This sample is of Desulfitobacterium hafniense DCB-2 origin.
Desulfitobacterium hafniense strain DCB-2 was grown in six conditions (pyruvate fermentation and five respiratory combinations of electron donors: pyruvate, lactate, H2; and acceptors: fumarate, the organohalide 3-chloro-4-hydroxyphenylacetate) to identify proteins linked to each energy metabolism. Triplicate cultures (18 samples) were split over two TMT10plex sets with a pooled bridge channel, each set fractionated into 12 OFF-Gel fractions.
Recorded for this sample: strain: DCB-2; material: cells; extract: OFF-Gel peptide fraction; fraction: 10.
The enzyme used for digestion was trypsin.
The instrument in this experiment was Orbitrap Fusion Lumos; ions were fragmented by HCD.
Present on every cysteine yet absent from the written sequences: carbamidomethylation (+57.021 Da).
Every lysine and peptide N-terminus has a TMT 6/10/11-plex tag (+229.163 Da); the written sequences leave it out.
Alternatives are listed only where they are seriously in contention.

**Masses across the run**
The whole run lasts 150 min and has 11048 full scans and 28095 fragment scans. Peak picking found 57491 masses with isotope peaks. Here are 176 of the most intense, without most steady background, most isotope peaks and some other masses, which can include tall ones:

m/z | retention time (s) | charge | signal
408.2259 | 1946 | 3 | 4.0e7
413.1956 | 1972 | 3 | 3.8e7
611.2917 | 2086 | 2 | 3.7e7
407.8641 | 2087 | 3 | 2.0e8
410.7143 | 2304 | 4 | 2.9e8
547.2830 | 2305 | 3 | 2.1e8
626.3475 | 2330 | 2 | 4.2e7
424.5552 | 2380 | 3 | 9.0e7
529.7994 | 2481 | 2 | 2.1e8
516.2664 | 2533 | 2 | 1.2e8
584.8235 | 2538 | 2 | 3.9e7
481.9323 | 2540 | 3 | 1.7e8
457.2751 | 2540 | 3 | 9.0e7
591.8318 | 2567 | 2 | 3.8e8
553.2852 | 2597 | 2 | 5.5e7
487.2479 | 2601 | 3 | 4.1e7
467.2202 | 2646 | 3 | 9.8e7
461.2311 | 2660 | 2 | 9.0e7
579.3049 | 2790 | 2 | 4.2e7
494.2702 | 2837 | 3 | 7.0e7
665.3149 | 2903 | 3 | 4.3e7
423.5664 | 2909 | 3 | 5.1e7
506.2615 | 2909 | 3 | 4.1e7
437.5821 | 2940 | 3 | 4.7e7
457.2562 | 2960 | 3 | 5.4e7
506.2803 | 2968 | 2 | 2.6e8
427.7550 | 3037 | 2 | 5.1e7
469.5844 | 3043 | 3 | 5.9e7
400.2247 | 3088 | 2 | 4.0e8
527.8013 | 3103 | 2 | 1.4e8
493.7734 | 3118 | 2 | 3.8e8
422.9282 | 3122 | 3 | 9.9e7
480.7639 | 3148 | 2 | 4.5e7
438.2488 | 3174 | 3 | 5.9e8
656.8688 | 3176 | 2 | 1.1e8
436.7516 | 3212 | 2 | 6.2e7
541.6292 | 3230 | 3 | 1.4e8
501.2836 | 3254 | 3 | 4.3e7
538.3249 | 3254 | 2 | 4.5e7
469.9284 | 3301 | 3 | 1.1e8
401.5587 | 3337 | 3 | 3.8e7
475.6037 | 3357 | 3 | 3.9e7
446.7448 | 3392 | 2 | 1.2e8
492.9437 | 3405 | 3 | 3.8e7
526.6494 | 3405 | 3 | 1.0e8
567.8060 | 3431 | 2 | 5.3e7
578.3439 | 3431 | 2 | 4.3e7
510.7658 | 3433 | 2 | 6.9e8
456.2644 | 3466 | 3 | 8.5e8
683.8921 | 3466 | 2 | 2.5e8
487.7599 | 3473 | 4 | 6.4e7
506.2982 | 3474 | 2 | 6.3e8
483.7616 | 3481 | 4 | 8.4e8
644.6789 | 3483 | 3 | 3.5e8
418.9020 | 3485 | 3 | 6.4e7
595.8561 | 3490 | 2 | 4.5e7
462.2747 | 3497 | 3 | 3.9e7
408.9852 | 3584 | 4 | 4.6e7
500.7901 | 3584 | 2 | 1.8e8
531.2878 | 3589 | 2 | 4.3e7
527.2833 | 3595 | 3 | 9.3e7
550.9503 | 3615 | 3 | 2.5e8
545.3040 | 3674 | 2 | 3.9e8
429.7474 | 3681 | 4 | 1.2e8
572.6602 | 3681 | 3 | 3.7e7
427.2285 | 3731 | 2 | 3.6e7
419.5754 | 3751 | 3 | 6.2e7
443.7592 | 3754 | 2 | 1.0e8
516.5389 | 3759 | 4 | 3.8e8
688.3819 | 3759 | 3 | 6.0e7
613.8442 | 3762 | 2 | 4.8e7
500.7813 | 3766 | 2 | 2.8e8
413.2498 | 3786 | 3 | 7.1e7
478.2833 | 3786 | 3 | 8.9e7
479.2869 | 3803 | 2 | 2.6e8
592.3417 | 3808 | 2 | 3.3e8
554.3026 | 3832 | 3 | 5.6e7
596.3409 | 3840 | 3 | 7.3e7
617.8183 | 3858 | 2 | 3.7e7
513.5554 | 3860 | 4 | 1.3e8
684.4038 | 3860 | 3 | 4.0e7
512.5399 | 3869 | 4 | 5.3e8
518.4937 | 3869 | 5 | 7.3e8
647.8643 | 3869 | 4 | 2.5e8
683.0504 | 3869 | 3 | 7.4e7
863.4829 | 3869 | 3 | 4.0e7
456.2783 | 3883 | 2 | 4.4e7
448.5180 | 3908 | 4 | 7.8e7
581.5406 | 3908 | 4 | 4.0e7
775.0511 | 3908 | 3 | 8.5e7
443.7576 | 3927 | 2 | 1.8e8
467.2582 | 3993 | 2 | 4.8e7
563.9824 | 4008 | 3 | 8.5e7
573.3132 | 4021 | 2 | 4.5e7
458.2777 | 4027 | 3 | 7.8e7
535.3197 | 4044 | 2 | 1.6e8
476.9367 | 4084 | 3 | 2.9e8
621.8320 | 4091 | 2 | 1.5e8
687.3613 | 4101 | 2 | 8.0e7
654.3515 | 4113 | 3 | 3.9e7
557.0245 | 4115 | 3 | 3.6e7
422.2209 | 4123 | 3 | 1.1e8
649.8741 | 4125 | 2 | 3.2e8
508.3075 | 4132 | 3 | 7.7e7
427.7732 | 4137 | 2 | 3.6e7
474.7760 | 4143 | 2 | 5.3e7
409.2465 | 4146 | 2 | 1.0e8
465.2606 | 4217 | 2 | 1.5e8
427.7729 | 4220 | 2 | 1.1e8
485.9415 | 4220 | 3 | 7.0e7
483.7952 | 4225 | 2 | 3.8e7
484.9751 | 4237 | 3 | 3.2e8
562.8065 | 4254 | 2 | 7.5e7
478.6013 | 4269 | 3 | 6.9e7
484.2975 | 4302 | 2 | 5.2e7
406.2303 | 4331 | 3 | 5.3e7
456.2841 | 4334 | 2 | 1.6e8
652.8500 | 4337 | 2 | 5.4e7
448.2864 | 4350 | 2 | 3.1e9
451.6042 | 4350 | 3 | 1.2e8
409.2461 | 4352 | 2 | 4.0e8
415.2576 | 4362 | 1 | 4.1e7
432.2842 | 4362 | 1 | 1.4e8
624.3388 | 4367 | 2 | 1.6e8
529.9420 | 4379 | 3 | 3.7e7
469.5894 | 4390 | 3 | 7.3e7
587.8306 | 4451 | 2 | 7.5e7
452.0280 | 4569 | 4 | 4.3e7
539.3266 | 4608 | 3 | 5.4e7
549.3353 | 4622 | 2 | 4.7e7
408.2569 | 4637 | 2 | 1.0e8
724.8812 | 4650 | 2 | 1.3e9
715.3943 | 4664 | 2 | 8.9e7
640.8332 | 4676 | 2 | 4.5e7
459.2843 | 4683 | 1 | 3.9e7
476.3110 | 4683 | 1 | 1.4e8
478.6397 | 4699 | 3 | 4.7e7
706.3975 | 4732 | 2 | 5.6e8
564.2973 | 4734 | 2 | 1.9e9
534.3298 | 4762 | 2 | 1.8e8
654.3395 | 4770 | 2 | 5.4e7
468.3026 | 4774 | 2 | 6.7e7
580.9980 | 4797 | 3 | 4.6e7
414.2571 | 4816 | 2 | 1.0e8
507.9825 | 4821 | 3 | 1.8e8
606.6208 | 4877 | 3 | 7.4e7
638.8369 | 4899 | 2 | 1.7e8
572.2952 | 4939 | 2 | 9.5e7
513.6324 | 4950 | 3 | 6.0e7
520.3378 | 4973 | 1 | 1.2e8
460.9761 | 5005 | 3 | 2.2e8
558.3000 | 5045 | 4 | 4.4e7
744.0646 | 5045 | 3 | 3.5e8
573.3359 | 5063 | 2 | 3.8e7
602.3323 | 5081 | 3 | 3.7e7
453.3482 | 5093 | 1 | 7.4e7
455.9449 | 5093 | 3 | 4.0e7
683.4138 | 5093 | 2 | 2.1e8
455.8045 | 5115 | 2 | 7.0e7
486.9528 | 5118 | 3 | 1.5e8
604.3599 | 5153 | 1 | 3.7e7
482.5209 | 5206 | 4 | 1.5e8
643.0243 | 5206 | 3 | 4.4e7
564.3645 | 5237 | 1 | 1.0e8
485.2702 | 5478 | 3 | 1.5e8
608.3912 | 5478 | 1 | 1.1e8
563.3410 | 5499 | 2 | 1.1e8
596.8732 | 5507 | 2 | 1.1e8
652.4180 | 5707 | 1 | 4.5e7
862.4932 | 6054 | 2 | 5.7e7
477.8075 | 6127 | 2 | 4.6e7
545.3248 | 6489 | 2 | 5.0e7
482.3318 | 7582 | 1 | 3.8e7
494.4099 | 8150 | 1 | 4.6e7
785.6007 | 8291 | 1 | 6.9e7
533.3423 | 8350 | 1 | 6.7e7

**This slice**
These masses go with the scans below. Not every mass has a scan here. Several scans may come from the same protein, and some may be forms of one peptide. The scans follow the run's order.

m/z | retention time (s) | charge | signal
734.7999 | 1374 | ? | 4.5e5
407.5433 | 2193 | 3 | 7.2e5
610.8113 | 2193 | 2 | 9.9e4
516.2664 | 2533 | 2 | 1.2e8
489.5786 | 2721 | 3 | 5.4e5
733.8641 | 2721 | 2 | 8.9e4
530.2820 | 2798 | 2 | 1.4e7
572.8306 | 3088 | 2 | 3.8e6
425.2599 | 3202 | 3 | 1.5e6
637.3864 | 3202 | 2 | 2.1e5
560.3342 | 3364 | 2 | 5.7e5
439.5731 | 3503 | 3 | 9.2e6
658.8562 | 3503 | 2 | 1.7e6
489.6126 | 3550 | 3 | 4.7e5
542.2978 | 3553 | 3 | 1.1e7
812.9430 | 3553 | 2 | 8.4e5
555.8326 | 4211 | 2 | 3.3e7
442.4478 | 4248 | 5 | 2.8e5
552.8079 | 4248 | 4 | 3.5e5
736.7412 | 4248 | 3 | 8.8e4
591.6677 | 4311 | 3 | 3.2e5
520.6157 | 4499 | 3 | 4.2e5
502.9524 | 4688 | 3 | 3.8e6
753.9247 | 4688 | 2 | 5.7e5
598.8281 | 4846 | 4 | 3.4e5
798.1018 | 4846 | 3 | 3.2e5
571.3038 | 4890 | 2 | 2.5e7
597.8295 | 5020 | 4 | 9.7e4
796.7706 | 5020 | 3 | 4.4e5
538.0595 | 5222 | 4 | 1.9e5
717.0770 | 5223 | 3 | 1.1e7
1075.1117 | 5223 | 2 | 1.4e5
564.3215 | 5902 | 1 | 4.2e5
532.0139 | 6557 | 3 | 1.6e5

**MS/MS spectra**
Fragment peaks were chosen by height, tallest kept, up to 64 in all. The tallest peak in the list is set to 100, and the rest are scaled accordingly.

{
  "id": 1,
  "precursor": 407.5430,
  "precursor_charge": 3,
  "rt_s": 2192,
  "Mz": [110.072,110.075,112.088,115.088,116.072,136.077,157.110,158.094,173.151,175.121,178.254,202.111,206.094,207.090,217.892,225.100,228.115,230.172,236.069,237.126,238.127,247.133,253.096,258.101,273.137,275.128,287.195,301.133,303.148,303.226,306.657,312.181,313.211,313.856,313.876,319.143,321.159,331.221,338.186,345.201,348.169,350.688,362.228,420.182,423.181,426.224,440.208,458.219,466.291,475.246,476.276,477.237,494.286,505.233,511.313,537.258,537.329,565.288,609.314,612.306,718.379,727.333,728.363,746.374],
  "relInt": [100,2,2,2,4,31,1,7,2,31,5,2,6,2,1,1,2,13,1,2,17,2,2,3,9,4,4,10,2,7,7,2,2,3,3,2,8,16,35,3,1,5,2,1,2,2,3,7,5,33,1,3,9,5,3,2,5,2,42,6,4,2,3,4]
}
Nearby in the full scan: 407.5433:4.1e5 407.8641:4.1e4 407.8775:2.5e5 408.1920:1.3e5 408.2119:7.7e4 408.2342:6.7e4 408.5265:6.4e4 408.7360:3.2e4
Proposed sequence: TYDHHYR, confident, 99%
Source protein: Glycoside hydrolase family 18 (Dhaf_4489, B8FWJ2)
Peaks accounted for: [(175.121, "y1"), (338.186, "y2"), (475.246, "y3"), (238.127, "y3++"), (612.306, "y4"), (306.657, "y4++"), (727.333, "y5"), (331.221, "b1"), (494.286, "b2"), (609.314, "b3"), (746.374, "b4"), (157.110, "y1-H2O"), (158.094, "y1-NH3"), (321.159, "y2-NH3"), (458.219, "y3-NH3"), (476.276, "b2-H2O"), (728.363, "b4-H2O"), (303.226, "a1"), (466.291, "a2"), (718.379, "a4"), (225.100, "int(DH-CO)"), (247.133, "int(HH-CO)"), (253.096, "int(DH)"), (273.137, "int(HY-CO)"), (275.128, "int(HH)"), (301.133, "int(HY)"), (110.072, "immonium H"), (112.088, "immonium R-NH3"), (136.077, "immonium Y"), (230.172, "tag ion")]

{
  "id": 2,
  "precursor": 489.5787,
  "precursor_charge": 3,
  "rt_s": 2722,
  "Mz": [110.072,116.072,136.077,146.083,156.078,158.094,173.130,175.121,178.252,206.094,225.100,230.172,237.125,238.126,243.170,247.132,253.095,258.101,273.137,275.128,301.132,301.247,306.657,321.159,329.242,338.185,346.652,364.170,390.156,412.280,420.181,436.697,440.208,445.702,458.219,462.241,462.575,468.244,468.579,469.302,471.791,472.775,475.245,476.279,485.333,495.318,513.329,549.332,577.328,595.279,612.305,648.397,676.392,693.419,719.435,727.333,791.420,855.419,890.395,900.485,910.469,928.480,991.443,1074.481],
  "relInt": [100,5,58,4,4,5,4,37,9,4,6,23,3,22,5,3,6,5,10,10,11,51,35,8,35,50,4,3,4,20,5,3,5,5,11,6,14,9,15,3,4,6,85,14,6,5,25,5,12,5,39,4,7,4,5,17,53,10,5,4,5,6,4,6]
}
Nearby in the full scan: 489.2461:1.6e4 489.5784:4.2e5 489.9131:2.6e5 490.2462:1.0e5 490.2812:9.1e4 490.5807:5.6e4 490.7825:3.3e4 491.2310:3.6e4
Relative to scan 1, this peptide measures about 246.11 Da heavier. Recurring here: scan 1's y1, y2, y3, y3++, y4, y4++ and y5. Moved by the same mass: scan 1's b1 to 577.328 (b3 here), b3 to 855.419 (b5 here).
Proposed sequence: VM(+15.99)TYDHHYR, confident, 99%
Source protein: Glycoside hydrolase family 18 (Dhaf_4489, B8FWJ2)
Peaks accounted for: [(175.121, "y1"), (338.185, "y2"), (475.245, "y3"), (238.126, "y3++"), (612.305, "y4"), (306.657, "y4++"), (727.333, "y5"), (364.170, "y5++"), (890.395, "y6"), (445.702, "y6++"), (991.443, "y7"), (329.242, "b1"), (476.279, "b2"), (577.328, "b3"), (855.419, "b5"), (158.094, "y1-NH3"), (321.159, "y2-NH3"), (458.219, "y3-NH3"), (595.279, "y4-NH3"), (436.697, "y6-H2O++"), (1074.481, "y8-CH4SO"), (412.280, "b2-CH4SO"), (513.329, "b3-CH4SO"), (676.392, "b4-CH4SO"), (791.420, "b5-CH4SO"), (928.480, "b6-CH4SO"), (301.247, "a1"), (549.332, "a3"), (468.244, "precursor-CH4SO+++"), (225.100, "int(DH-CO)"), (247.132, "int(HH-CO)"), (253.095, "int(DH)"), (273.137, "int(HY-CO)"), (275.128, "int(HH)"), (301.132, "int(HY)"), (390.156, "int(DHH)"), (110.072, "immonium H"), (136.077, "immonium Y"), (230.172, "tag ion"), (468.579, "precursor-CH4SO+++ iso1")]

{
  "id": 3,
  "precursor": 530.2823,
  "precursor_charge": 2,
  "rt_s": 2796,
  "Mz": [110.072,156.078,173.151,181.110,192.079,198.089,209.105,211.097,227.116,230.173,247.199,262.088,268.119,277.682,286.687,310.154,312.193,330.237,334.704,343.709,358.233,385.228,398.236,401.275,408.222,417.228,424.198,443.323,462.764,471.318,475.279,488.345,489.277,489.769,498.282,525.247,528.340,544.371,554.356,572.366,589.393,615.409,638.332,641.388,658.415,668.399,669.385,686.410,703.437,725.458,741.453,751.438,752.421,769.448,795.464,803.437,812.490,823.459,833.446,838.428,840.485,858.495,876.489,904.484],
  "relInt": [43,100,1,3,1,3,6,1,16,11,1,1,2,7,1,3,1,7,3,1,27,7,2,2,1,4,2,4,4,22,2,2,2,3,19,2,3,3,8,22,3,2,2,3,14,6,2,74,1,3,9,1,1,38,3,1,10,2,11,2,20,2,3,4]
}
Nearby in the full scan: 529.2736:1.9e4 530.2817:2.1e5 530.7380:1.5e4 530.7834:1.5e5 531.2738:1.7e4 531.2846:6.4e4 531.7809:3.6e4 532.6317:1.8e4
Proposed sequence: QLTNM(+15.99)AH, confident, 99%
Source protein: Glycoside hydrolase family 18 (Dhaf_4489, B8FWJ2)
Peaks accounted for: [(156.078, "y1"), (227.116, "y2"), (358.233, "b1"), (471.318, "b2"), (572.366, "b3"), (686.410, "b4"), (833.446, "b5"), (904.484, "b6"), (209.105, "y2-H2O"), (310.154, "y3-CH4SO"), (424.198, "y4-CH4SO"), (525.247, "y5-CH4SO"), (638.332, "y6-CH4SO"), (554.356, "b3-H2O"), (668.399, "b4-H2O"), (669.385, "b4-NH3"), (769.448, "b5-CH4SO"), (840.485, "b6-CH4SO"), (330.237, "a1"), (443.323, "a2"), (544.371, "a3"), (658.415, "a4"), (876.489, "a6"), (498.282, "precursor-CH4SO++"), (262.088, "int(NM(+15.99))"), (110.072, "immonium H"), (230.173, "tag ion")]

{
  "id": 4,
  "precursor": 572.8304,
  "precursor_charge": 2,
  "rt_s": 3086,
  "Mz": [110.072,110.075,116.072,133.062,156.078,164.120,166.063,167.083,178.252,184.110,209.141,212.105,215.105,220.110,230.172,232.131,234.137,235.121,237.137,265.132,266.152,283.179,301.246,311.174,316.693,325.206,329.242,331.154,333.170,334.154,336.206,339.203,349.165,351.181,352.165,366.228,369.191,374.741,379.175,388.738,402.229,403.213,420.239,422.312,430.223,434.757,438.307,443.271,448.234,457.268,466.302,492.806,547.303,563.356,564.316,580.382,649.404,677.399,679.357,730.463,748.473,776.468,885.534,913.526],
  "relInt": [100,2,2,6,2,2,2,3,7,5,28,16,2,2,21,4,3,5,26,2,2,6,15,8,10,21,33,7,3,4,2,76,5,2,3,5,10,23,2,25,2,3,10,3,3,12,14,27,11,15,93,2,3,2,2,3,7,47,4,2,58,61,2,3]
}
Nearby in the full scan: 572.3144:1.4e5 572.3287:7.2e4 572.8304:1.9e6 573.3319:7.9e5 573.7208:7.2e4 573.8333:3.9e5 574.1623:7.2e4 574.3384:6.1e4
Proposed sequence: VHPNVHVN, confident, 99%
Source protein: Aspartate ammonia-lyase (Dhaf_4355, B8FVF8)
Peaks accounted for: [(133.062, "y1"), (232.131, "y2"), (369.191, "y3"), (679.357, "y6"), (329.242, "b1"), (466.302, "b2"), (563.356, "b3"), (677.399, "b4"), (339.203, "b4++"), (776.468, "b5"), (388.738, "b5++"), (913.526, "b6"), (457.268, "b6++"), (215.105, "y2-NH3"), (351.181, "y3-H2O"), (352.165, "y3-NH3"), (301.246, "a1"), (438.307, "a2"), (649.404, "a4"), (748.473, "a5"), (885.534, "a6"), (564.316, "precursor-NH3++"), (184.110, "int(PN-CO)"), (209.141, "int(VH-CO)"), (212.105, "int(PN)"), (235.121, "int(HP)"), (237.137, "int(VH)"), (311.174, "int(PNV)"), (336.206, "int(VHV)"), (349.165, "int(HPN)"), (448.234, "int(HPNV)"), (547.303, "int(PNVHV)"), (110.072, "immonium H"), (230.172, "tag ion")]

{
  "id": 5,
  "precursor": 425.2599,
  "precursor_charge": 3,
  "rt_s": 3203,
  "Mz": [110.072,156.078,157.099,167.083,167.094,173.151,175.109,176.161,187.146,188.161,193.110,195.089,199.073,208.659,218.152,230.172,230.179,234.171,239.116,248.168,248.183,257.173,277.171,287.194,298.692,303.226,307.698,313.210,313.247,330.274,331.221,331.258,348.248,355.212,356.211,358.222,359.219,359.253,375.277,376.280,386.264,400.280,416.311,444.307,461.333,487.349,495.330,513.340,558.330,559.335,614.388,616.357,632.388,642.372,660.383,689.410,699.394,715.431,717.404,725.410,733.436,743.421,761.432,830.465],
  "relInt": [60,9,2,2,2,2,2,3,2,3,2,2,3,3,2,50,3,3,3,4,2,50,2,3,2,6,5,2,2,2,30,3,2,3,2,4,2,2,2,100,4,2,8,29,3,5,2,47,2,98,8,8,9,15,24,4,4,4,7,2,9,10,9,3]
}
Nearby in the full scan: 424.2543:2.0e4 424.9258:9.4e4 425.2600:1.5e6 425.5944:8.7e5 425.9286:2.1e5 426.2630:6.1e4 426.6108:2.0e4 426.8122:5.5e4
Proposed sequence: TIDTTHK, confident, 99%
Source protein: Shikimate kinase (aroK, B8FQ91)
Peaks accounted for: [(376.280, "y1"), (513.340, "y2"), (257.173, "y2++"), (614.388, "y3"), (307.698, "y3++"), (715.431, "y4"), (358.222, "y4++"), (830.465, "y5"), (331.221, "b1"), (444.307, "b2"), (559.335, "b3"), (660.383, "b4"), (761.432, "b5"), (359.253, "y1-NH3"), (495.330, "y2-H2O"), (298.692, "y3-H2O++"), (642.372, "b4-H2O"), (743.421, "b5-H2O"), (303.226, "a1"), (416.311, "a2"), (632.388, "a4"), (733.436, "a5"), (239.116, "int(TH)"), (110.072, "immonium H"), (230.172, "tag ion")]

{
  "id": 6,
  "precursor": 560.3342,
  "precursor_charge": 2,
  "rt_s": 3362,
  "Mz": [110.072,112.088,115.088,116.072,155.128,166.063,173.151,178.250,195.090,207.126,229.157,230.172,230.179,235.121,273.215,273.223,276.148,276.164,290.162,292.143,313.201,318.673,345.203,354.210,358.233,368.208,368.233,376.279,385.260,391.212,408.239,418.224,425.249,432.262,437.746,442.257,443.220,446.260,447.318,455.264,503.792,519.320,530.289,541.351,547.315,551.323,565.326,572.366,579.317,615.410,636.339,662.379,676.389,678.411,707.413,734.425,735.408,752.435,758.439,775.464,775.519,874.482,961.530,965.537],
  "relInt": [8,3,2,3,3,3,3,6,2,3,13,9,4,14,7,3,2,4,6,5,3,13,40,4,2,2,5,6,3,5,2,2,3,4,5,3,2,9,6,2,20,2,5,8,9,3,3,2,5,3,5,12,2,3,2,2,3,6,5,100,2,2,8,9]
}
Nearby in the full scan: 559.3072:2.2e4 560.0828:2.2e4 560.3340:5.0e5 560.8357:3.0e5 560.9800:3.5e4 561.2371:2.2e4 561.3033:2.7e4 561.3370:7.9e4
Proposed sequence: DPHGVRPL, confident, 98%
Source protein: Amidophosphoribosyltransferase (purF, B8FP02)
Peaks accounted for: [(229.157, "y2"), (385.260, "y3"), (541.351, "y5"), (678.411, "y6"), (775.464, "y7"), (345.203, "b1"), (442.257, "b2"), (579.317, "b3"), (636.339, "b4"), (318.673, "b4++"), (735.408, "b5"), (368.208, "b5++"), (446.260, "b6++"), (368.233, "y3-NH3"), (758.439, "y7-NH3"), (874.482, "b6-NH3"), (437.746, "b6-NH3++"), (707.413, "a5"), (551.323, "precursor-H2O++"), (195.090, "int(HG)"), (207.126, "int(PH-CO)"), (235.121, "int(PH)"), (292.143, "int(PHG)"), (313.201, "int(GVR)"), (391.212, "int(PHGV)"), (547.315, "int(PHGVR)"), (110.072, "immonium H"), (112.088, "immonium R-NH3"), (230.172, "tag ion")]

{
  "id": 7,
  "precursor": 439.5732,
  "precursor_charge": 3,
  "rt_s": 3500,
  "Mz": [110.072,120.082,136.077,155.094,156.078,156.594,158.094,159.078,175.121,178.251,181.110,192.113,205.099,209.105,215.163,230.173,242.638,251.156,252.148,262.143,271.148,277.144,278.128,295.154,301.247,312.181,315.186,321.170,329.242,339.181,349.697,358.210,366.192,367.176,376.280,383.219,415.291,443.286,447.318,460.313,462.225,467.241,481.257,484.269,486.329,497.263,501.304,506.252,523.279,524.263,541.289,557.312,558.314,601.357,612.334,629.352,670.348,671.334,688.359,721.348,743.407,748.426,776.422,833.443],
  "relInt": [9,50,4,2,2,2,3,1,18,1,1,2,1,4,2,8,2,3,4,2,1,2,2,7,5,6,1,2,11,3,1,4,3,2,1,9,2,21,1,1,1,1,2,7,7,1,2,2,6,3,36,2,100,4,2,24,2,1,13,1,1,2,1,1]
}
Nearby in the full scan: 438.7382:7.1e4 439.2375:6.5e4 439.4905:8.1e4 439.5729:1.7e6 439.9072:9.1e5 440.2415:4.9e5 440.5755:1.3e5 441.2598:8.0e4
Proposed sequence: VNDAFGTAHR, confident, 99%
Source protein: Phosphoglycerate kinase (pgk, B8FXW2)
Peaks accounted for: [(175.121, "y1"), (312.181, "y2"), (156.594, "y2++"), (383.219, "y3"), (192.113, "y3++"), (484.269, "y4"), (242.638, "y4++"), (541.289, "y5"), (271.148, "y5++"), (688.359, "y6"), (329.242, "b1"), (443.286, "b2"), (558.314, "b3"), (629.352, "b4"), (776.422, "b5"), (833.443, "b6"), (158.094, "y1-NH3"), (295.154, "y2-NH3"), (366.192, "y3-NH3"), (467.241, "y4-NH3"), (523.279, "y5-H2O"), (524.263, "y5-NH3"), (262.143, "y5-H2O++"), (670.348, "y6-H2O"), (671.334, "y6-NH3"), (301.247, "a1"), (415.291, "a2"), (601.357, "a4"), (748.426, "a5"), (159.078, "int(GT)"), (181.110, "int(AH-CO)"), (205.099, "int(FG)"), (209.105, "int(AH)"), (367.176, "int(GTAH)"), (110.072, "immonium H"), (120.082, "immonium F"), (230.173, "tag ion")]

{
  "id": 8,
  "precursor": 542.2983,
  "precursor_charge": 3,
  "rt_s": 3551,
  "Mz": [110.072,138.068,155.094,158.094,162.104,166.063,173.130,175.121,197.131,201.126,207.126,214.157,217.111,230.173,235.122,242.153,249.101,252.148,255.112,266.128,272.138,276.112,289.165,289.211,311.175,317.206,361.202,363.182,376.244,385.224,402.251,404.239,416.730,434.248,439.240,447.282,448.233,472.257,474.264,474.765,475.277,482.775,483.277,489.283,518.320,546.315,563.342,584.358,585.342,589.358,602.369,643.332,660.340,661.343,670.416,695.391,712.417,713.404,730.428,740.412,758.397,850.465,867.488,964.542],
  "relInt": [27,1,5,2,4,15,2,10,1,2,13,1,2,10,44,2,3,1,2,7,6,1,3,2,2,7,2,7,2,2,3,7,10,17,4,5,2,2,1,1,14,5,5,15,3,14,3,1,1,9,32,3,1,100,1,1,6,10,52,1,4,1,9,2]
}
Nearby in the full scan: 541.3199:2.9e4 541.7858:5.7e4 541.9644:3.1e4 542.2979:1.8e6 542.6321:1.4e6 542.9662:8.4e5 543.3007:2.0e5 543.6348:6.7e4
Proposed sequence: SSAADPHQLSLNR, confident, 99%
Source protein: Uncharacterized protein (Dhaf_4042, B8FT36)
Peaks accounted for: [(175.121, "y1"), (289.165, "y2"), (402.251, "y3"), (489.283, "y4"), (602.369, "y5"), (730.428, "y6"), (867.488, "y7"), (434.248, "y7++"), (964.542, "y8"), (482.775, "y8++"), (317.206, "b1"), (404.239, "b2"), (475.277, "b3"), (546.315, "b4"), (661.343, "b5"), (758.397, "b6"), (448.233, "b7++"), (158.094, "y1-NH3"), (272.138, "y2-NH3"), (385.224, "y3-NH3"), (472.257, "y4-NH3"), (584.358, "y5-H2O"), (585.342, "y5-NH3"), (712.417, "y6-H2O"), (713.404, "y6-NH3"), (850.465, "y7-NH3"), (474.264, "y8-NH3++"), (643.332, "b5-H2O"), (289.211, "a1"), (376.244, "a2"), (447.282, "a3"), (518.320, "a4"), (173.130, "int(LS-CO)"), (201.126, "int(LS)"), (207.126, "int(PH-CO)"), (214.157, "int(QL-CO)"), (235.122, "int(PH)"), (242.153, "int(QL)"), (266.128, "int(HQ)"), (363.182, "int(PHQ)"), (110.072, "immonium H"), (230.173, "tag ion"), (474.765, "y8-NH3++ iso1"), (483.277, "y8++ iso1")]

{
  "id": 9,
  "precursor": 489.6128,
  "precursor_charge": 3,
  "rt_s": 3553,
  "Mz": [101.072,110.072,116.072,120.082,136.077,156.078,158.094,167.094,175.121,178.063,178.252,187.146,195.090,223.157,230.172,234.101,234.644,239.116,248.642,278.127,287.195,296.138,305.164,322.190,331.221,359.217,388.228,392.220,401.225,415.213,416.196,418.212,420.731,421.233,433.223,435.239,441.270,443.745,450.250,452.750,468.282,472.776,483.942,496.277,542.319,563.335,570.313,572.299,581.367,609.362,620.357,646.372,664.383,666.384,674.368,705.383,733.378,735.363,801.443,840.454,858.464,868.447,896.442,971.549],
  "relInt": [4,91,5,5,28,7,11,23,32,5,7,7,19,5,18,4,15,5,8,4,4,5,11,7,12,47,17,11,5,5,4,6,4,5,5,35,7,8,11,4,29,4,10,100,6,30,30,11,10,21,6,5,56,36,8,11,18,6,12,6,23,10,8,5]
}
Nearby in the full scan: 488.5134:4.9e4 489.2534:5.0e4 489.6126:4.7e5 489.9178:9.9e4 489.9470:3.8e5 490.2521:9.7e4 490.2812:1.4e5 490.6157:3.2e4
Proposed sequence: EHIGHTLQFR, confident, 99%
Source protein: YcdC (Dhaf_1808, B8FQG2)
Peaks accounted for: [(175.121, "y1"), (322.190, "y2"), (450.250, "y3"), (563.335, "y4"), (664.383, "y5"), (801.443, "y6"), (401.225, "y6++"), (858.464, "y7"), (971.549, "y8"), (359.217, "b1"), (496.277, "b2"), (248.642, "b2++"), (609.362, "b3"), (666.384, "b4"), (452.750, "b6++"), (158.094, "y1-NH3"), (305.164, "y2-NH3"), (433.223, "y3-NH3"), (646.372, "y5-H2O"), (392.220, "y6-H2O++"), (840.454, "y7-H2O"), (420.731, "y7-H2O++"), (443.745, "b6-H2O++"), (331.221, "a1"), (468.282, "a2"), (581.367, "a3"), (167.094, "int(GH-CO)"), (195.090, "int(GH)"), (239.116, "int(HT)"), (278.127, "int(GHT-H2O)"), (296.138, "int(GHT)"), (101.072, "immonium Q"), (110.072, "immonium H"), (120.082, "immonium F"), (230.172, "tag ion"), (421.233, "y7-H2O++ iso1")]

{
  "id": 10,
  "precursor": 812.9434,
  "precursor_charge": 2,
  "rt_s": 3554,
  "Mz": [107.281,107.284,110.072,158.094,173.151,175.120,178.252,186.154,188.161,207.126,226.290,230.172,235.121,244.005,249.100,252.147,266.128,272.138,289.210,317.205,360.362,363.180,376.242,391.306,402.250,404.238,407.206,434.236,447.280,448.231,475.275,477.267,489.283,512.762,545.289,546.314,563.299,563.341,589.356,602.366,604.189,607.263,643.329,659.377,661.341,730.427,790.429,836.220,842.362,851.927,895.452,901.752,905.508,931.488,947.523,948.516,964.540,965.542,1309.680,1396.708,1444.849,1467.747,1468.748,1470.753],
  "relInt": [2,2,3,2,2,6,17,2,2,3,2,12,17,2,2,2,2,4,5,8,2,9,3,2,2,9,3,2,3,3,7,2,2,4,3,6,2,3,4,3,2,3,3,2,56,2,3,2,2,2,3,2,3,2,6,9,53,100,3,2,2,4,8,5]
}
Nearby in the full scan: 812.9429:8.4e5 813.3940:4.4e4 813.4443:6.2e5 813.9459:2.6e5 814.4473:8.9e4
The same neutral mass as scan 8, in a different charge state and at about the same time. Recurring here: that scan's b5, b7++, y1, y3, y4, y5, y6 and y8.
Proposed sequence: SSAADPHQLSLNR, confident, 99%
Source protein: Uncharacterized protein (Dhaf_4042, B8FT36)
Peaks accounted for: [(175.120, "y1"), (402.250, "y3"), (489.283, "y4"), (602.366, "y5"), (730.427, "y6"), (964.540, "y8"), (317.205, "b1"), (404.238, "b2"), (475.275, "b3"), (546.314, "b4"), (661.341, "b5"), (895.452, "b7"), (448.231, "b7++"), (158.094, "y1-NH3"), (272.138, "y2-NH3"), (643.329, "b5-H2O"), (289.210, "a1"), (376.242, "a2"), (447.280, "a3"), (207.126, "int(PH-CO)"), (235.121, "int(PH)"), (266.128, "int(HQ)"), (363.180, "int(PHQ)"), (563.299, "int(PHQLS)"), (110.072, "immonium H"), (230.172, "tag ion")]

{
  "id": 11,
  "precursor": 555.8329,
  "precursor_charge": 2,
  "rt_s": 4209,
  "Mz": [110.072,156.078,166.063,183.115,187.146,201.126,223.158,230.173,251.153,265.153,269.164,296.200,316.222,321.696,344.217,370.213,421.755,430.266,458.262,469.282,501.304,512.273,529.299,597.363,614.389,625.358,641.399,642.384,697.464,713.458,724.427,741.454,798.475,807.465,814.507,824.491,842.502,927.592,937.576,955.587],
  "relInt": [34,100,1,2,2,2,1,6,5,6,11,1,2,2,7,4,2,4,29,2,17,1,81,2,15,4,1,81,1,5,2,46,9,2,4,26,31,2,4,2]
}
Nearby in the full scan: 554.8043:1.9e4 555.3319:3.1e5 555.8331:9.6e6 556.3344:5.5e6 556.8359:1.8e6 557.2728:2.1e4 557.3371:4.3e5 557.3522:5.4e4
Proposed sequence: NNAIVTLH, confident, 99%
Source protein: Peptide chain release factor 2 (prfB, B8FYY9)
Peaks accounted for: [(156.078, "y1"), (269.164, "y2"), (370.213, "y3"), (469.282, "y4"), (344.217, "b1"), (458.262, "b2"), (529.299, "b3"), (642.384, "b4"), (741.454, "b5"), (842.502, "b6"), (955.587, "b7"), (251.153, "y2-H2O"), (512.273, "b3-NH3"), (625.358, "b4-NH3"), (724.427, "b5-NH3"), (824.491, "b6-H2O"), (937.576, "b7-H2O"), (316.222, "a1"), (430.266, "a2"), (501.304, "a3"), (614.389, "a4"), (713.458, "a5"), (814.507, "a6"), (927.592, "a7"), (183.115, "int(VT-H2O)"), (201.126, "int(VT)"), (110.072, "immonium H"), (230.173, "tag ion")]

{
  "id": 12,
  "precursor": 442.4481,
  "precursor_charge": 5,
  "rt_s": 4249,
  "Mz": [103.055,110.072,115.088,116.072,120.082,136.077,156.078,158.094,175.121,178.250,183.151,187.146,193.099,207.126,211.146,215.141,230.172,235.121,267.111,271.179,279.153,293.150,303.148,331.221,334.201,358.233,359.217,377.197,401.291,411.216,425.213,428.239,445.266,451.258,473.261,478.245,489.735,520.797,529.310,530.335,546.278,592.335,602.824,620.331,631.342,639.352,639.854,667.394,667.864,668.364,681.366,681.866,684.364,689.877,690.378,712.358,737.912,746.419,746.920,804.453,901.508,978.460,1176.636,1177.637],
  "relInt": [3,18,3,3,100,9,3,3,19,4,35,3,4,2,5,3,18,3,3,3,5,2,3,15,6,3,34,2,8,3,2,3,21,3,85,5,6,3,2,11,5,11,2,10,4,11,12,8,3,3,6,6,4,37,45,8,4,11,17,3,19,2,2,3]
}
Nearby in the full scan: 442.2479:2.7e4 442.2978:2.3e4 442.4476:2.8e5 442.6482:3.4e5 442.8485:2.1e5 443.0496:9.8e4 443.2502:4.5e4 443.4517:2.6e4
Proposed sequence: ENFPITGYRPHHELIR, confident, 99%
Source protein: Aspartate ammonia-lyase (Dhaf_4355, B8FVF8)
Peaks accounted for: [(175.121, "y1"), (401.291, "y3"), (530.335, "y4"), (667.394, "y5"), (334.201, "y5++"), (804.453, "y6"), (901.508, "y7"), (451.258, "y7++"), (529.310, "y8++"), (639.352, "y10++"), (689.877, "y11++"), (746.419, "y12++"), (359.217, "b1"), (473.261, "b2"), (620.331, "b3"), (158.094, "y1-NH3"), (271.179, "y2-NH3"), (520.797, "y8-NH3++"), (681.366, "y11-NH3++"), (737.912, "y12-NH3++"), (331.221, "a1"), (445.266, "a2"), (592.335, "a3"), (183.151, "int(PI-CO)"), (187.146, "int(IT-CO)"), (207.126, "int(PH-CO)"), (211.146, "int(PI)"), (215.141, "int(IT)"), (235.121, "int(PH)"), (267.111, "int(HE)"), (377.197, "int(GYR)"), (478.245, "int(TGYR)"), (110.072, "immonium H"), (120.082, "immonium F"), (136.077, "immonium Y"), (230.172, "tag ion"), (639.854, "y10++ iso1"), (681.866, "y11-NH3++ iso1"), (690.378, "y11++ iso1"), (746.920, "y12++ iso1")]

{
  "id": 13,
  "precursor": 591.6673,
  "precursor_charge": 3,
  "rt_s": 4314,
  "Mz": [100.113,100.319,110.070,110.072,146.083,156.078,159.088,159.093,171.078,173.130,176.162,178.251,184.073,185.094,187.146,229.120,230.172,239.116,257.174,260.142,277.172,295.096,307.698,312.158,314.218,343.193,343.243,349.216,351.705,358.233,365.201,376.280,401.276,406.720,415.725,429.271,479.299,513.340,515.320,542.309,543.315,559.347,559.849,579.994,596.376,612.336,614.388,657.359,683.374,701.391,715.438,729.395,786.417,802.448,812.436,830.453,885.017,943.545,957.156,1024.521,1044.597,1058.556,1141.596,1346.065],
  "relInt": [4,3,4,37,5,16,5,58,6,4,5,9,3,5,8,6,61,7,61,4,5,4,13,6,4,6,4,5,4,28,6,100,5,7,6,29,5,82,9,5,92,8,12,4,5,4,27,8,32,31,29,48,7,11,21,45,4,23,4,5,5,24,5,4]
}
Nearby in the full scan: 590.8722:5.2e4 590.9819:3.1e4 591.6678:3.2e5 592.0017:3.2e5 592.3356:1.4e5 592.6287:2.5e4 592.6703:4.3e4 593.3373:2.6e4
Relative to scan 5, the neutral mass is about 499.22 Da heavier. The peaks in common include scan 5's y1, y2, y2++, y3, y3++ and y4. Moved by the same mass: scan 5's b3 to 1058.556 (b7 here).
Proposed sequence: QANWTIDTTHK, confident, 99%
Source protein: Shikimate kinase (aroK, B8FQ91)
Peaks accounted for: [(376.280, "y1"), (513.340, "y2"), (257.174, "y2++"), (614.388, "y3"), (307.698, "y3++"), (715.438, "y4"), (943.545, "y6"), (1044.597, "y7"), (358.233, "b1"), (429.271, "b2"), (543.315, "b3"), (729.395, "b4"), (1058.556, "b7"), (596.376, "y3-H2O"), (349.216, "y4-H2O++"), (812.436, "b5-H2O"), (1141.596, "b8-H2O"), (401.276, "a2"), (515.320, "a3"), (229.120, "int(ID)"), (239.116, "int(TH)"), (110.072, "immonium H"), (159.093, "immonium W"), (230.172, "tag ion")]

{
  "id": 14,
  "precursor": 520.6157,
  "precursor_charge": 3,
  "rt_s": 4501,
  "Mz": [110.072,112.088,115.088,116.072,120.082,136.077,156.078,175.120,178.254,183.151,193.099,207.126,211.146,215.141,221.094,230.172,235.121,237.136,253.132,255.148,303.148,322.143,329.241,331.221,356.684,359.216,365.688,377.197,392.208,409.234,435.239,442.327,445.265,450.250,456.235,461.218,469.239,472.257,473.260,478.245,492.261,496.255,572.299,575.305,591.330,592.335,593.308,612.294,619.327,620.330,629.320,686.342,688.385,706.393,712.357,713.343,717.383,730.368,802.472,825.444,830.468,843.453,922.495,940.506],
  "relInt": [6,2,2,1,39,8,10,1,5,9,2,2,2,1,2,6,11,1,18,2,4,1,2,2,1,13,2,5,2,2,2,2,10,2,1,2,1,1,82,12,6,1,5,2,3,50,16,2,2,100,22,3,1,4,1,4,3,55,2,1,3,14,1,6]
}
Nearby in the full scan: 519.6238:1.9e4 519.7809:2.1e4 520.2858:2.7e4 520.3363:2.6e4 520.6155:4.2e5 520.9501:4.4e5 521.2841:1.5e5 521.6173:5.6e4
Relative to scan 12, this peptide measures about 648.38 Da lighter. Shared peaks include scan 12's b1, b2 and b3. Moved by the same mass, divided by the ion's charge: scan 12's y6 to 156.078 (y1 here), y7 to 253.132 (y2 here), y11++ to 365.688 (y6++ here).
Proposed sequence: ENFPITGYRPH, confident, 99%
Source protein: Aspartate ammonia-lyase (Dhaf_4355, B8FVF8)
Peaks accounted for: [(156.078, "y1"), (253.132, "y2"), (409.234, "y3"), (572.299, "y4"), (629.320, "y5"), (730.368, "y6"), (365.688, "y6++"), (843.453, "y7"), (940.506, "y8"), (359.216, "b1"), (473.260, "b2"), (620.330, "b3"), (717.383, "b4"), (830.468, "b5"), (235.121, "y2-H2O"), (392.208, "y3-NH3"), (612.294, "y5-NH3"), (712.357, "y6-H2O"), (713.343, "y6-NH3"), (356.684, "y6-H2O++"), (825.444, "y7-H2O"), (922.495, "y8-H2O"), (456.235, "b2-NH3"), (331.221, "a1"), (445.265, "a2"), (592.335, "a3"), (802.472, "a5"), (183.151, "int(PI-CO)"), (193.099, "int(GY-CO)"), (211.146, "int(PI)"), (215.141, "int(IT)"), (221.094, "int(GY)"), (322.143, "int(TGY)"), (377.197, "int(GYR)"), (472.257, "int(NFPI)"), (478.245, "int(TGYR)"), (688.385, "int(PITGYR)"), (110.072, "immonium H"), (112.088, "immonium R-NH3"), (120.082, "immonium F"), (136.077, "immonium Y"), (230.172, "tag ion")]

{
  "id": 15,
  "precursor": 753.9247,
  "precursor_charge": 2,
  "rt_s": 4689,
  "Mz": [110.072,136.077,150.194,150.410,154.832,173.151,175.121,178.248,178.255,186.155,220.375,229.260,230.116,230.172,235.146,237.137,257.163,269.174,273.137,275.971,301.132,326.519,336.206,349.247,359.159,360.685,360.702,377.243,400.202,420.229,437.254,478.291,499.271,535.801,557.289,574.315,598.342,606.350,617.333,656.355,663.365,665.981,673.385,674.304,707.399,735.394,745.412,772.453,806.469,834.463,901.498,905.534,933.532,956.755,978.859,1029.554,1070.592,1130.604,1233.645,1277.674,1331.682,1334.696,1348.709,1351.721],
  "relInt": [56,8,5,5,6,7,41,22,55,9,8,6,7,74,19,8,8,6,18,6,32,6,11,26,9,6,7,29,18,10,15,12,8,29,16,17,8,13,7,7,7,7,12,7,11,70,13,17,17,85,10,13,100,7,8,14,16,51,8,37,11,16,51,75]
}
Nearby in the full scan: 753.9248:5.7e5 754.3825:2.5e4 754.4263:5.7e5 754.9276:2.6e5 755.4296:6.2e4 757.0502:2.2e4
Proposed sequence: FTQEVVHYVR, confident, 99%
Source protein: Acyl-coenzyme A synthetase/AMP-(Fatty) acid ligase-like protein (Dhaf_0803, B8FWY0)
Peaks accounted for: [(175.121, "y1"), (437.254, "y3"), (574.315, "y4"), (673.385, "y5"), (772.453, "y6"), (901.498, "y7"), (1029.554, "y8"), (1130.604, "y9"), (377.243, "b1"), (478.291, "b2"), (606.350, "b3"), (735.394, "b4"), (834.463, "b5"), (933.532, "b6"), (1070.592, "b7"), (535.801, "b7++"), (617.333, "b8++"), (257.163, "y2-NH3"), (420.229, "y3-NH3"), (557.289, "y4-NH3"), (656.355, "y5-NH3"), (349.247, "a1"), (707.399, "a4"), (806.469, "a5"), (905.534, "a6"), (745.412, "precursor-NH3++"), (230.116, "int(TQ)"), (237.137, "int(VH)"), (273.137, "int(HY-CO)"), (301.132, "int(HY)"), (336.206, "int(VVH)"), (359.159, "int(TQE)"), (400.202, "int(VHY)"), (499.271, "int(VVHY)"), (110.072, "immonium H"), (136.077, "immonium Y"), (230.172, "tag ion")]

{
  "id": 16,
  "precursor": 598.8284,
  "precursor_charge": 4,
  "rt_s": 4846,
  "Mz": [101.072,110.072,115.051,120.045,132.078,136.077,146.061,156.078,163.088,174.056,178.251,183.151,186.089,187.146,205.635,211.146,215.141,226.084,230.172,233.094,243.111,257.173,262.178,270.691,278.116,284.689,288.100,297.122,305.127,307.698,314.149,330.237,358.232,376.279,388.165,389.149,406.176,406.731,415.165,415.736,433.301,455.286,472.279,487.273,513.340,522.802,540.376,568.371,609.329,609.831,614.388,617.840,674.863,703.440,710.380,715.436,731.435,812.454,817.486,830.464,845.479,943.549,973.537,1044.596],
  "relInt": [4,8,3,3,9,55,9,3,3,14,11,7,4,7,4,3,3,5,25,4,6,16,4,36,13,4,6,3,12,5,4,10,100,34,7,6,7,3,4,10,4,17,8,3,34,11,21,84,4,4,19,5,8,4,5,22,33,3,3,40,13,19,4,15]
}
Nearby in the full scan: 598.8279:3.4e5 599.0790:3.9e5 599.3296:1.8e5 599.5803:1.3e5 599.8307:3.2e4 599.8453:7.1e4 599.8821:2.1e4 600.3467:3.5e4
Against scan 13, this peptide measures about 619.30 Da heavier. Shared peaks include scan 13's y1, y2, y2++, y3, y3++, y4, y6 and y7.
Proposed sequence: QPIYNQANW(+3.99)TIDTTHK, fairly confident, 90%
Source protein: Shikimate kinase (aroK, B8FQ91)
Peaks accounted for: [(376.279, "y1"), (513.340, "y2"), (257.173, "y2++"), (614.388, "y3"), (307.698, "y3++"), (715.436, "y4"), (830.464, "y5"), (415.736, "y5++"), (943.549, "y6"), (472.279, "y6++"), (1044.596, "y7"), (522.802, "y7++"), (617.840, "y8++"), (674.863, "y9++"), (710.380, "y10++"), (358.232, "b1"), (455.286, "b2"), (568.371, "b3"), (731.435, "b4"), (845.479, "b5"), (973.537, "b6"), (812.454, "y5-H2O"), (406.731, "y5-H2O++"), (609.329, "y8-NH3++"), (330.237, "a1"), (540.376, "a3"), (703.440, "a4"), (817.486, "a5"), (183.151, "int(PI-CO)"), (186.089, "int(AN)"), (187.146, "int(TI-CO)"), (211.146, "int(PI)"), (215.141, "int(TI)"), (243.111, "int(NQ)"), (278.116, "int(YN)"), (305.127, "int(NW(+3.99))"), (314.149, "int(NQA)"), (406.176, "int(YNQ)"), (101.072, "immonium Q"), (110.072, "immonium H"), (136.077, "immonium Y"), (230.172, "tag ion"), (609.831, "y8-NH3++ iso1")]

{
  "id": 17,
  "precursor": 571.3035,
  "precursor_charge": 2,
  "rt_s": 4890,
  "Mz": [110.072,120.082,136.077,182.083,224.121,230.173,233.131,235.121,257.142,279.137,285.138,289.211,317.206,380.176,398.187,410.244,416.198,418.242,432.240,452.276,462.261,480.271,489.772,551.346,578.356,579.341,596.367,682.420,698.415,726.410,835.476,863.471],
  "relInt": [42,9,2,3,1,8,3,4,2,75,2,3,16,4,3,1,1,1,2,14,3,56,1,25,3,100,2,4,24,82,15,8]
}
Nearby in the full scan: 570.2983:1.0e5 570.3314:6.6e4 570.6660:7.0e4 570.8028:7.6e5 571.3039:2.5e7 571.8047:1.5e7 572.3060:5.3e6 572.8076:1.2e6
Proposed sequence: SYVFHPY, confident, 99%
Source protein: Peptide chain release factor 2 (prfB, B8FYY9)
Peaks accounted for: [(182.083, "y1"), (279.137, "y2"), (416.198, "y3"), (317.206, "b1"), (480.271, "b2"), (579.341, "b3"), (726.410, "b4"), (863.471, "b5"), (432.240, "b5++"), (398.187, "y3-H2O"), (462.261, "b2-H2O"), (289.211, "a1"), (452.276, "a2"), (551.346, "a3"), (698.415, "a4"), (835.476, "a5"), (235.121, "int(HP)"), (257.142, "int(FH-CO)"), (285.138, "int(FH)"), (110.072, "immonium H"), (120.082, "immonium F"), (136.077, "immonium Y"), (230.173, "tag ion")]

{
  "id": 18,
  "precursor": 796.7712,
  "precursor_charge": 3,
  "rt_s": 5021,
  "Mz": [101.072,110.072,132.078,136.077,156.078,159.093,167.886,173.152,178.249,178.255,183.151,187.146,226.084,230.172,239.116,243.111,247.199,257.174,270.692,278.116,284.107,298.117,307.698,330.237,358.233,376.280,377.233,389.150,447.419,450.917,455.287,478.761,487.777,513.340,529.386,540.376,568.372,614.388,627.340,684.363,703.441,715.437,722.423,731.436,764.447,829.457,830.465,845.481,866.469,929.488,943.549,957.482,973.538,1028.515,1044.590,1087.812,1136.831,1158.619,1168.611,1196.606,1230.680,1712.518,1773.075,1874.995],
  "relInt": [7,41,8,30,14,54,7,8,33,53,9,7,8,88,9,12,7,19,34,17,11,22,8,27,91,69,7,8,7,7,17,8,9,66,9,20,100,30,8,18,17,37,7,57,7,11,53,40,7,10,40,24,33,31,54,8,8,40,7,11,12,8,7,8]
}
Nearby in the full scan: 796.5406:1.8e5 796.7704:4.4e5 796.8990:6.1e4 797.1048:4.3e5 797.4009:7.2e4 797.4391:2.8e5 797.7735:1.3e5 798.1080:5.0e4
Compared with scan 16, this peptide measures about 3.99 Da lighter. Recurring here: that scan's y2, y2++, y3, y3++, y4, y5, y6 and y7.
Proposed sequence: QPIYNQANWTIDTTHK, confident, 99%
Source protein: Shikimate kinase (aroK, B8FQ91)
Peaks accounted for: [(376.280, "y1"), (513.340, "y2"), (257.174, "y2++"), (614.388, "y3"), (307.698, "y3++"), (715.437, "y4"), (830.465, "y5"), (943.549, "y6"), (1044.590, "y7"), (1230.680, "y8"), (358.233, "b1"), (455.287, "b2"), (568.372, "b3"), (731.436, "b4"), (845.481, "b5"), (973.538, "b6"), (1158.619, "b8"), (330.237, "a1"), (540.376, "a3"), (703.441, "a4"), (239.116, "int(TH)"), (243.111, "int(NQ)"), (278.116, "int(YN)"), (101.072, "immonium Q"), (110.072, "immonium H"), (136.077, "immonium Y"), (159.093, "immonium W"), (230.172, "tag ion")]

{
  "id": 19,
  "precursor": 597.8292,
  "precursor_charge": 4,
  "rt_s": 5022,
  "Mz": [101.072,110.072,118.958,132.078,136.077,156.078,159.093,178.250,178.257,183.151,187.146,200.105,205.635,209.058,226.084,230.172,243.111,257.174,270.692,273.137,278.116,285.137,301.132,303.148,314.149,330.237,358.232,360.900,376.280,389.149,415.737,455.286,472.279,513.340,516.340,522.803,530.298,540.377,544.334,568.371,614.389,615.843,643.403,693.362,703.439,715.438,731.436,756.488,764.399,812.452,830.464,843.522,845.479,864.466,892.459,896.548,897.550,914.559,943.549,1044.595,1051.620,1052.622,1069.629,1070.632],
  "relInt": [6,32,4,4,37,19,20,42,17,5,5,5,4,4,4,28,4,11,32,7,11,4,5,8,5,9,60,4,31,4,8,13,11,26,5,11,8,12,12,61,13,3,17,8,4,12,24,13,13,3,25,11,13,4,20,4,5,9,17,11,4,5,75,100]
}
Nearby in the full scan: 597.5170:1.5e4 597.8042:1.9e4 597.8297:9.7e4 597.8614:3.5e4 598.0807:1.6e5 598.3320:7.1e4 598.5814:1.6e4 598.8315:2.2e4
The same neutral mass as scan 18, at another charge and at about the same time. The peaks in common include that scan's y1, y2, y2++, y3, y4, y5, y6 and y7.
Proposed sequence: QPIYNQANWTIDTTHK, confident, 99%
Source protein: Shikimate kinase (aroK, B8FQ91)
Peaks accounted for: [(376.280, "y1"), (513.340, "y2"), (257.174, "y2++"), (614.389, "y3"), (715.438, "y4"), (830.464, "y5"), (415.737, "y5++"), (943.549, "y6"), (472.279, "y6++"), (1044.595, "y7"), (522.803, "y7++"), (615.843, "y8++"), (358.232, "b1"), (455.286, "b2"), (568.371, "b3"), (731.436, "b4"), (845.479, "b5"), (812.452, "y5-H2O"), (330.237, "a1"), (540.377, "a3"), (703.439, "a4"), (200.105, "int(QA)"), (243.111, "int(NQ)"), (273.137, "int(NW-CO)"), (278.116, "int(YN)"), (301.132, "int(NW)"), (314.149, "int(NQA)"), (101.072, "immonium Q"), (110.072, "immonium H"), (136.077, "immonium Y"), (159.093, "immonium W"), (230.172, "tag ion")]

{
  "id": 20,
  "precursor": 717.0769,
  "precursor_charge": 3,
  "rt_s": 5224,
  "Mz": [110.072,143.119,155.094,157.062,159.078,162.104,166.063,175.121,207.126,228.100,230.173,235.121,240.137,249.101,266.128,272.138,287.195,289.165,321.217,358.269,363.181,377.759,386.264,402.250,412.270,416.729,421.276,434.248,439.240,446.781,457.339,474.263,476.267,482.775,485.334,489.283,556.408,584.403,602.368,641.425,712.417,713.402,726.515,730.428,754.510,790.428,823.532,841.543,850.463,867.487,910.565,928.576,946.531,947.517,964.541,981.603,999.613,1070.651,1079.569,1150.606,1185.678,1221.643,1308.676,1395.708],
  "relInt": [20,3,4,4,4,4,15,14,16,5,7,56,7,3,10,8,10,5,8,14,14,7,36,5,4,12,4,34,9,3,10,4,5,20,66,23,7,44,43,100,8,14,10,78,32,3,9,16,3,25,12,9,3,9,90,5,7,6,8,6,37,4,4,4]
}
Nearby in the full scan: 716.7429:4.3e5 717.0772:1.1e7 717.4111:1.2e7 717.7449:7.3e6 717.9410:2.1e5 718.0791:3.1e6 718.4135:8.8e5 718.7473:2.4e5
Relative to scan 8, the neutral mass is about 524.34 Da heavier. Recurring here: scan 8's y3, y4, y5, y6, y7, y7++, y8 and y8++. Moved by the same mass: that scan's b1 to 841.543 (b7 here), b2 to 928.576 (b8 here), b3 to 999.613 (b9 here), b4 to 1070.651 (b10 here), b5 to 1185.678 (b11 here).
Proposed sequence: GVVVGLSSAADPHQLSLNR, confident, 99%
Source protein: Uncharacterized protein (Dhaf_4042, B8FT36)
Peaks accounted for: [(175.121, "y1"), (289.165, "y2"), (402.250, "y3"), (489.283, "y4"), (602.368, "y5"), (730.428, "y6"), (867.487, "y7"), (434.248, "y7++"), (964.541, "y8"), (482.775, "y8++"), (1079.569, "y9"), (1150.606, "y10"), (1221.643, "y11"), (1308.676, "y12"), (1395.708, "y13"), (287.195, "b1"), (386.264, "b2"), (485.334, "b3"), (584.403, "b4"), (641.425, "b5"), (754.510, "b6"), (841.543, "b7"), (928.576, "b8"), (999.613, "b9"), (1070.651, "b10"), (1185.678, "b11"), (272.138, "y2-NH3"), (712.417, "y6-H2O"), (713.402, "y6-NH3"), (850.463, "y7-NH3"), (946.531, "y8-H2O"), (947.517, "y8-NH3"), (474.263, "y8-NH3++"), (823.532, "b7-H2O"), (910.565, "b8-H2O"), (981.603, "b9-H2O"), (358.269, "a2"), (457.339, "a3"), (556.408, "a4"), (726.515, "a6"), (159.078, "int(SA)"), (207.126, "int(PH-CO)"), (235.121, "int(PH)"), (266.128, "int(HQ)"), (363.181, "int(PHQ)"), (476.267, "int(PHQL)"), (110.072, "immonium H"), (230.173, "tag ion")]

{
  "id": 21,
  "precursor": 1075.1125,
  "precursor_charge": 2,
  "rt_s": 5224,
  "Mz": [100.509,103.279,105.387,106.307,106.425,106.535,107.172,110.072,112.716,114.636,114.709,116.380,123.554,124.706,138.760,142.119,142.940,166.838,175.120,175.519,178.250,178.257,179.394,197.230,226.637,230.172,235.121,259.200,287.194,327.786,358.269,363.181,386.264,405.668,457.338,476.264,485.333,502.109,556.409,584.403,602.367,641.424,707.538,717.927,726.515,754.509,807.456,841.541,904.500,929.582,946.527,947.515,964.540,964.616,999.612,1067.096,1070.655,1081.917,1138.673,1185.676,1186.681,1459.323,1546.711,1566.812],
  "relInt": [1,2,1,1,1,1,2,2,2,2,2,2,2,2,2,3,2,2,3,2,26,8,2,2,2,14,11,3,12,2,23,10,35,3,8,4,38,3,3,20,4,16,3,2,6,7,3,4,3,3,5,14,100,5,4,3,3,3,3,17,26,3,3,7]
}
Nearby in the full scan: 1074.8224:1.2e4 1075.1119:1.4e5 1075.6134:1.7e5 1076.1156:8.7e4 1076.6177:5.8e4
Same neutral mass as scan 20, in a different charge state and at about the same time. Recurring here: scan 20's b6, b7, b9, b10, b11, y1, y5 and y8.
Proposed sequence: GVVVGLSSAADPHQLSLNR, confident, 99%
Source protein: Uncharacterized protein (Dhaf_4042, B8FT36)
Peaks accounted for: [(175.120, "y1"), (602.367, "y5"), (964.540, "y8"), (287.194, "b1"), (386.264, "b2"), (485.333, "b3"), (584.403, "b4"), (641.424, "b5"), (754.509, "b6"), (841.541, "b7"), (999.612, "b9"), (1070.655, "b10"), (1185.676, "b11"), (946.527, "y8-H2O"), (947.515, "y8-NH3"), (259.200, "a1"), (358.269, "a2"), (457.338, "a3"), (556.409, "a4"), (726.515, "a6"), (235.121, "int(PH)"), (363.181, "int(PHQ)"), (476.264, "int(PHQL)"), (110.072, "immonium H"), (230.172, "tag ion")]

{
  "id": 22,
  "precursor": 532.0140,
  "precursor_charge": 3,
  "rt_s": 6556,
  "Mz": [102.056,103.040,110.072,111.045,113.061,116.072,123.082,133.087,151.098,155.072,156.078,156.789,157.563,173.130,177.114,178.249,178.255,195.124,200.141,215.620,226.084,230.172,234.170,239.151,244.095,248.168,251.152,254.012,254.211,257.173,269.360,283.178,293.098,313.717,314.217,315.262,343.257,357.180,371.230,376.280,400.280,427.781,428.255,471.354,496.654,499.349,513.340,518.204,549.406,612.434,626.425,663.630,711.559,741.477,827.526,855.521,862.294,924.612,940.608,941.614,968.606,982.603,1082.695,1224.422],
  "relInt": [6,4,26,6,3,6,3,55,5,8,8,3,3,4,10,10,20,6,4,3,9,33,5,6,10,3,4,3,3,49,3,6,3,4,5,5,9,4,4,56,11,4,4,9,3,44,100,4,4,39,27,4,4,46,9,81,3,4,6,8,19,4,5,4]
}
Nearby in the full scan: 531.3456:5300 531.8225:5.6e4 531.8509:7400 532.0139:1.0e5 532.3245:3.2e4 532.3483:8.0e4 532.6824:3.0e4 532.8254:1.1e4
Proposed sequence: IGVIENLLHK, confident, 99%
Source protein: Phosphoglycerate kinase (pgk, B8FXW2)
Peaks accounted for: [(376.280, "y1"), (513.340, "y2"), (257.173, "y2++"), (626.425, "y3"), (313.717, "y3++"), (982.603, "y6"), (343.257, "b1"), (400.280, "b2"), (499.349, "b3"), (612.434, "b4"), (741.477, "b5"), (855.521, "b6"), (968.606, "b7"), (315.262, "a1"), (471.354, "a3"), (827.526, "a6"), (940.608, "a7"), (226.084, "int(EN-H2O)"), (244.095, "int(EN)"), (251.152, "int(LH)"), (357.180, "int(IEN)"), (102.056, "immonium E"), (110.072, "immonium H"), (230.172, "tag ion")]

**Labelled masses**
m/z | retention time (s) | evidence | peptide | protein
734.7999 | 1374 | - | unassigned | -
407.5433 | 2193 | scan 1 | TYDHHYR | Glycoside hydrolase family 18 (B8FWJ2)
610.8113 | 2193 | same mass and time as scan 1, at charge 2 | TYDHHYR | Glycoside hydrolase family 18 (B8FWJ2)
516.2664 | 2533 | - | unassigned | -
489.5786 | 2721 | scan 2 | VM(+15.99)TYDHHYR | Glycoside hydrolase family 18 (B8FWJ2)
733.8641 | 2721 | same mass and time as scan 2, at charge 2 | VM(+15.99)TYDHHYR | Glycoside hydrolase family 18 (B8FWJ2)
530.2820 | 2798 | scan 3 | QLTNM(+15.99)AH | Glycoside hydrolase family 18 (B8FWJ2)
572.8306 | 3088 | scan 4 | VHPNVHVN | Aspartate ammonia-lyase (B8FVF8)
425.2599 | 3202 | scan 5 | TIDTTHK | aroK
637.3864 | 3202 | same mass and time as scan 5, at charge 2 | TIDTTHK | aroK
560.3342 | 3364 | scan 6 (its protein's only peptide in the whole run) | DPHGVRPL | purF (rests on one peptide)
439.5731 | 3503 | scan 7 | VNDAFGTAHR | pgk
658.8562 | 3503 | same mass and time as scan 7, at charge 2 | VNDAFGTAHR | pgk
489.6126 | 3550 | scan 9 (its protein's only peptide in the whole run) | EHIGHTLQFR | YcdC (B8FQG2) (rests on one peptide)
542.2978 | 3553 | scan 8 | SSAADPHQLSLNR | Uncharacterized protein (B8FT36)
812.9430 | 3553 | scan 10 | SSAADPHQLSLNR | Uncharacterized protein (B8FT36)
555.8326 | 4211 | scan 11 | NNAIVTLH | prfB
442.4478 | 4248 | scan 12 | ENFPITGYRPHHELIR | Aspartate ammonia-lyase (B8FVF8)
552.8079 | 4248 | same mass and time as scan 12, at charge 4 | ENFPITGYRPHHELIR | Aspartate ammonia-lyase (B8FVF8)
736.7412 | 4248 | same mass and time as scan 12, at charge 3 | ENFPITGYRPHHELIR | Aspartate ammonia-lyase (B8FVF8)
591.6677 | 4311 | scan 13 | QANWTIDTTHK | aroK
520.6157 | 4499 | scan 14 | ENFPITGYRPH | Aspartate ammonia-lyase (B8FVF8)
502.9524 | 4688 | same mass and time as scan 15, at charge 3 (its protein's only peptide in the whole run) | FTQEVVHYVR | Acyl-coenzyme A synthetase/AMP-(Fatty) acid ligase-like protein (B8FWY0) (rests on one peptide)
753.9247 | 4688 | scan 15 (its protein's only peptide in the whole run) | FTQEVVHYVR | Acyl-coenzyme A synthetase/AMP-(Fatty) acid ligase-like protein (B8FWY0) (rests on one peptide)
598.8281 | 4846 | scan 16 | QPIYNQANW(+3.99)TIDTTHK | aroK
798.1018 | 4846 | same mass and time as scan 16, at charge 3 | QPIYNQANW(+3.99)TIDTTHK | aroK
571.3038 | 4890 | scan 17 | SYVFHPY | prfB
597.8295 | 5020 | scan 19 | QPIYNQANWTIDTTHK | aroK
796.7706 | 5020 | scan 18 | QPIYNQANWTIDTTHK | aroK
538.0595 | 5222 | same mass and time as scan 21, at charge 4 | GVVVGLSSAADPHQLSLNR | Uncharacterized protein (B8FT36)
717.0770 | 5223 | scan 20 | GVVVGLSSAADPHQLSLNR | Uncharacterized protein (B8FT36)
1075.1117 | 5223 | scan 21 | GVVVGLSSAADPHQLSLNR | Uncharacterized protein (B8FT36)
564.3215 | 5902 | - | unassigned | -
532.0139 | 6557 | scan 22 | IGVIENLLHK | pgk

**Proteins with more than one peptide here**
- Scans 1, 2 and 3: 3 peptides of Glycoside hydrolase family 18 (Dhaf_4489, B8FWJ2). These scans cover residues 403-409 and 529-537 of its 688 residues.
- Scans 4, 12 and 14: 3 peptides of Aspartate ammonia-lyase (Dhaf_4355, B8FVF8). These scans cover residues 28-43 and 125-132 of its 474 residues.
- Scans 5, 13, 16, 18 and 19: 3 peptides of Shikimate kinase (aroK, B8FQ91). These scans cover residues 168-183 of its 207 residues.
- Scans 7 and 22: 2 peptides of Phosphoglycerate kinase (pgk, B8FXW2). These scans cover residues 144-153 and 204-213 of its 395 residues.
- Scans 8, 10, 20 and 21: 2 peptides of Uncharacterized protein (Dhaf_4042, B8FT36). These scans cover residues 93-111 of its 155 residues.
- Scans 11 and 17: 2 peptides of Peptide chain release factor 2 (prfB, B8FYY9). These scans cover residues 124-131 and 324-330 of its 368 residues.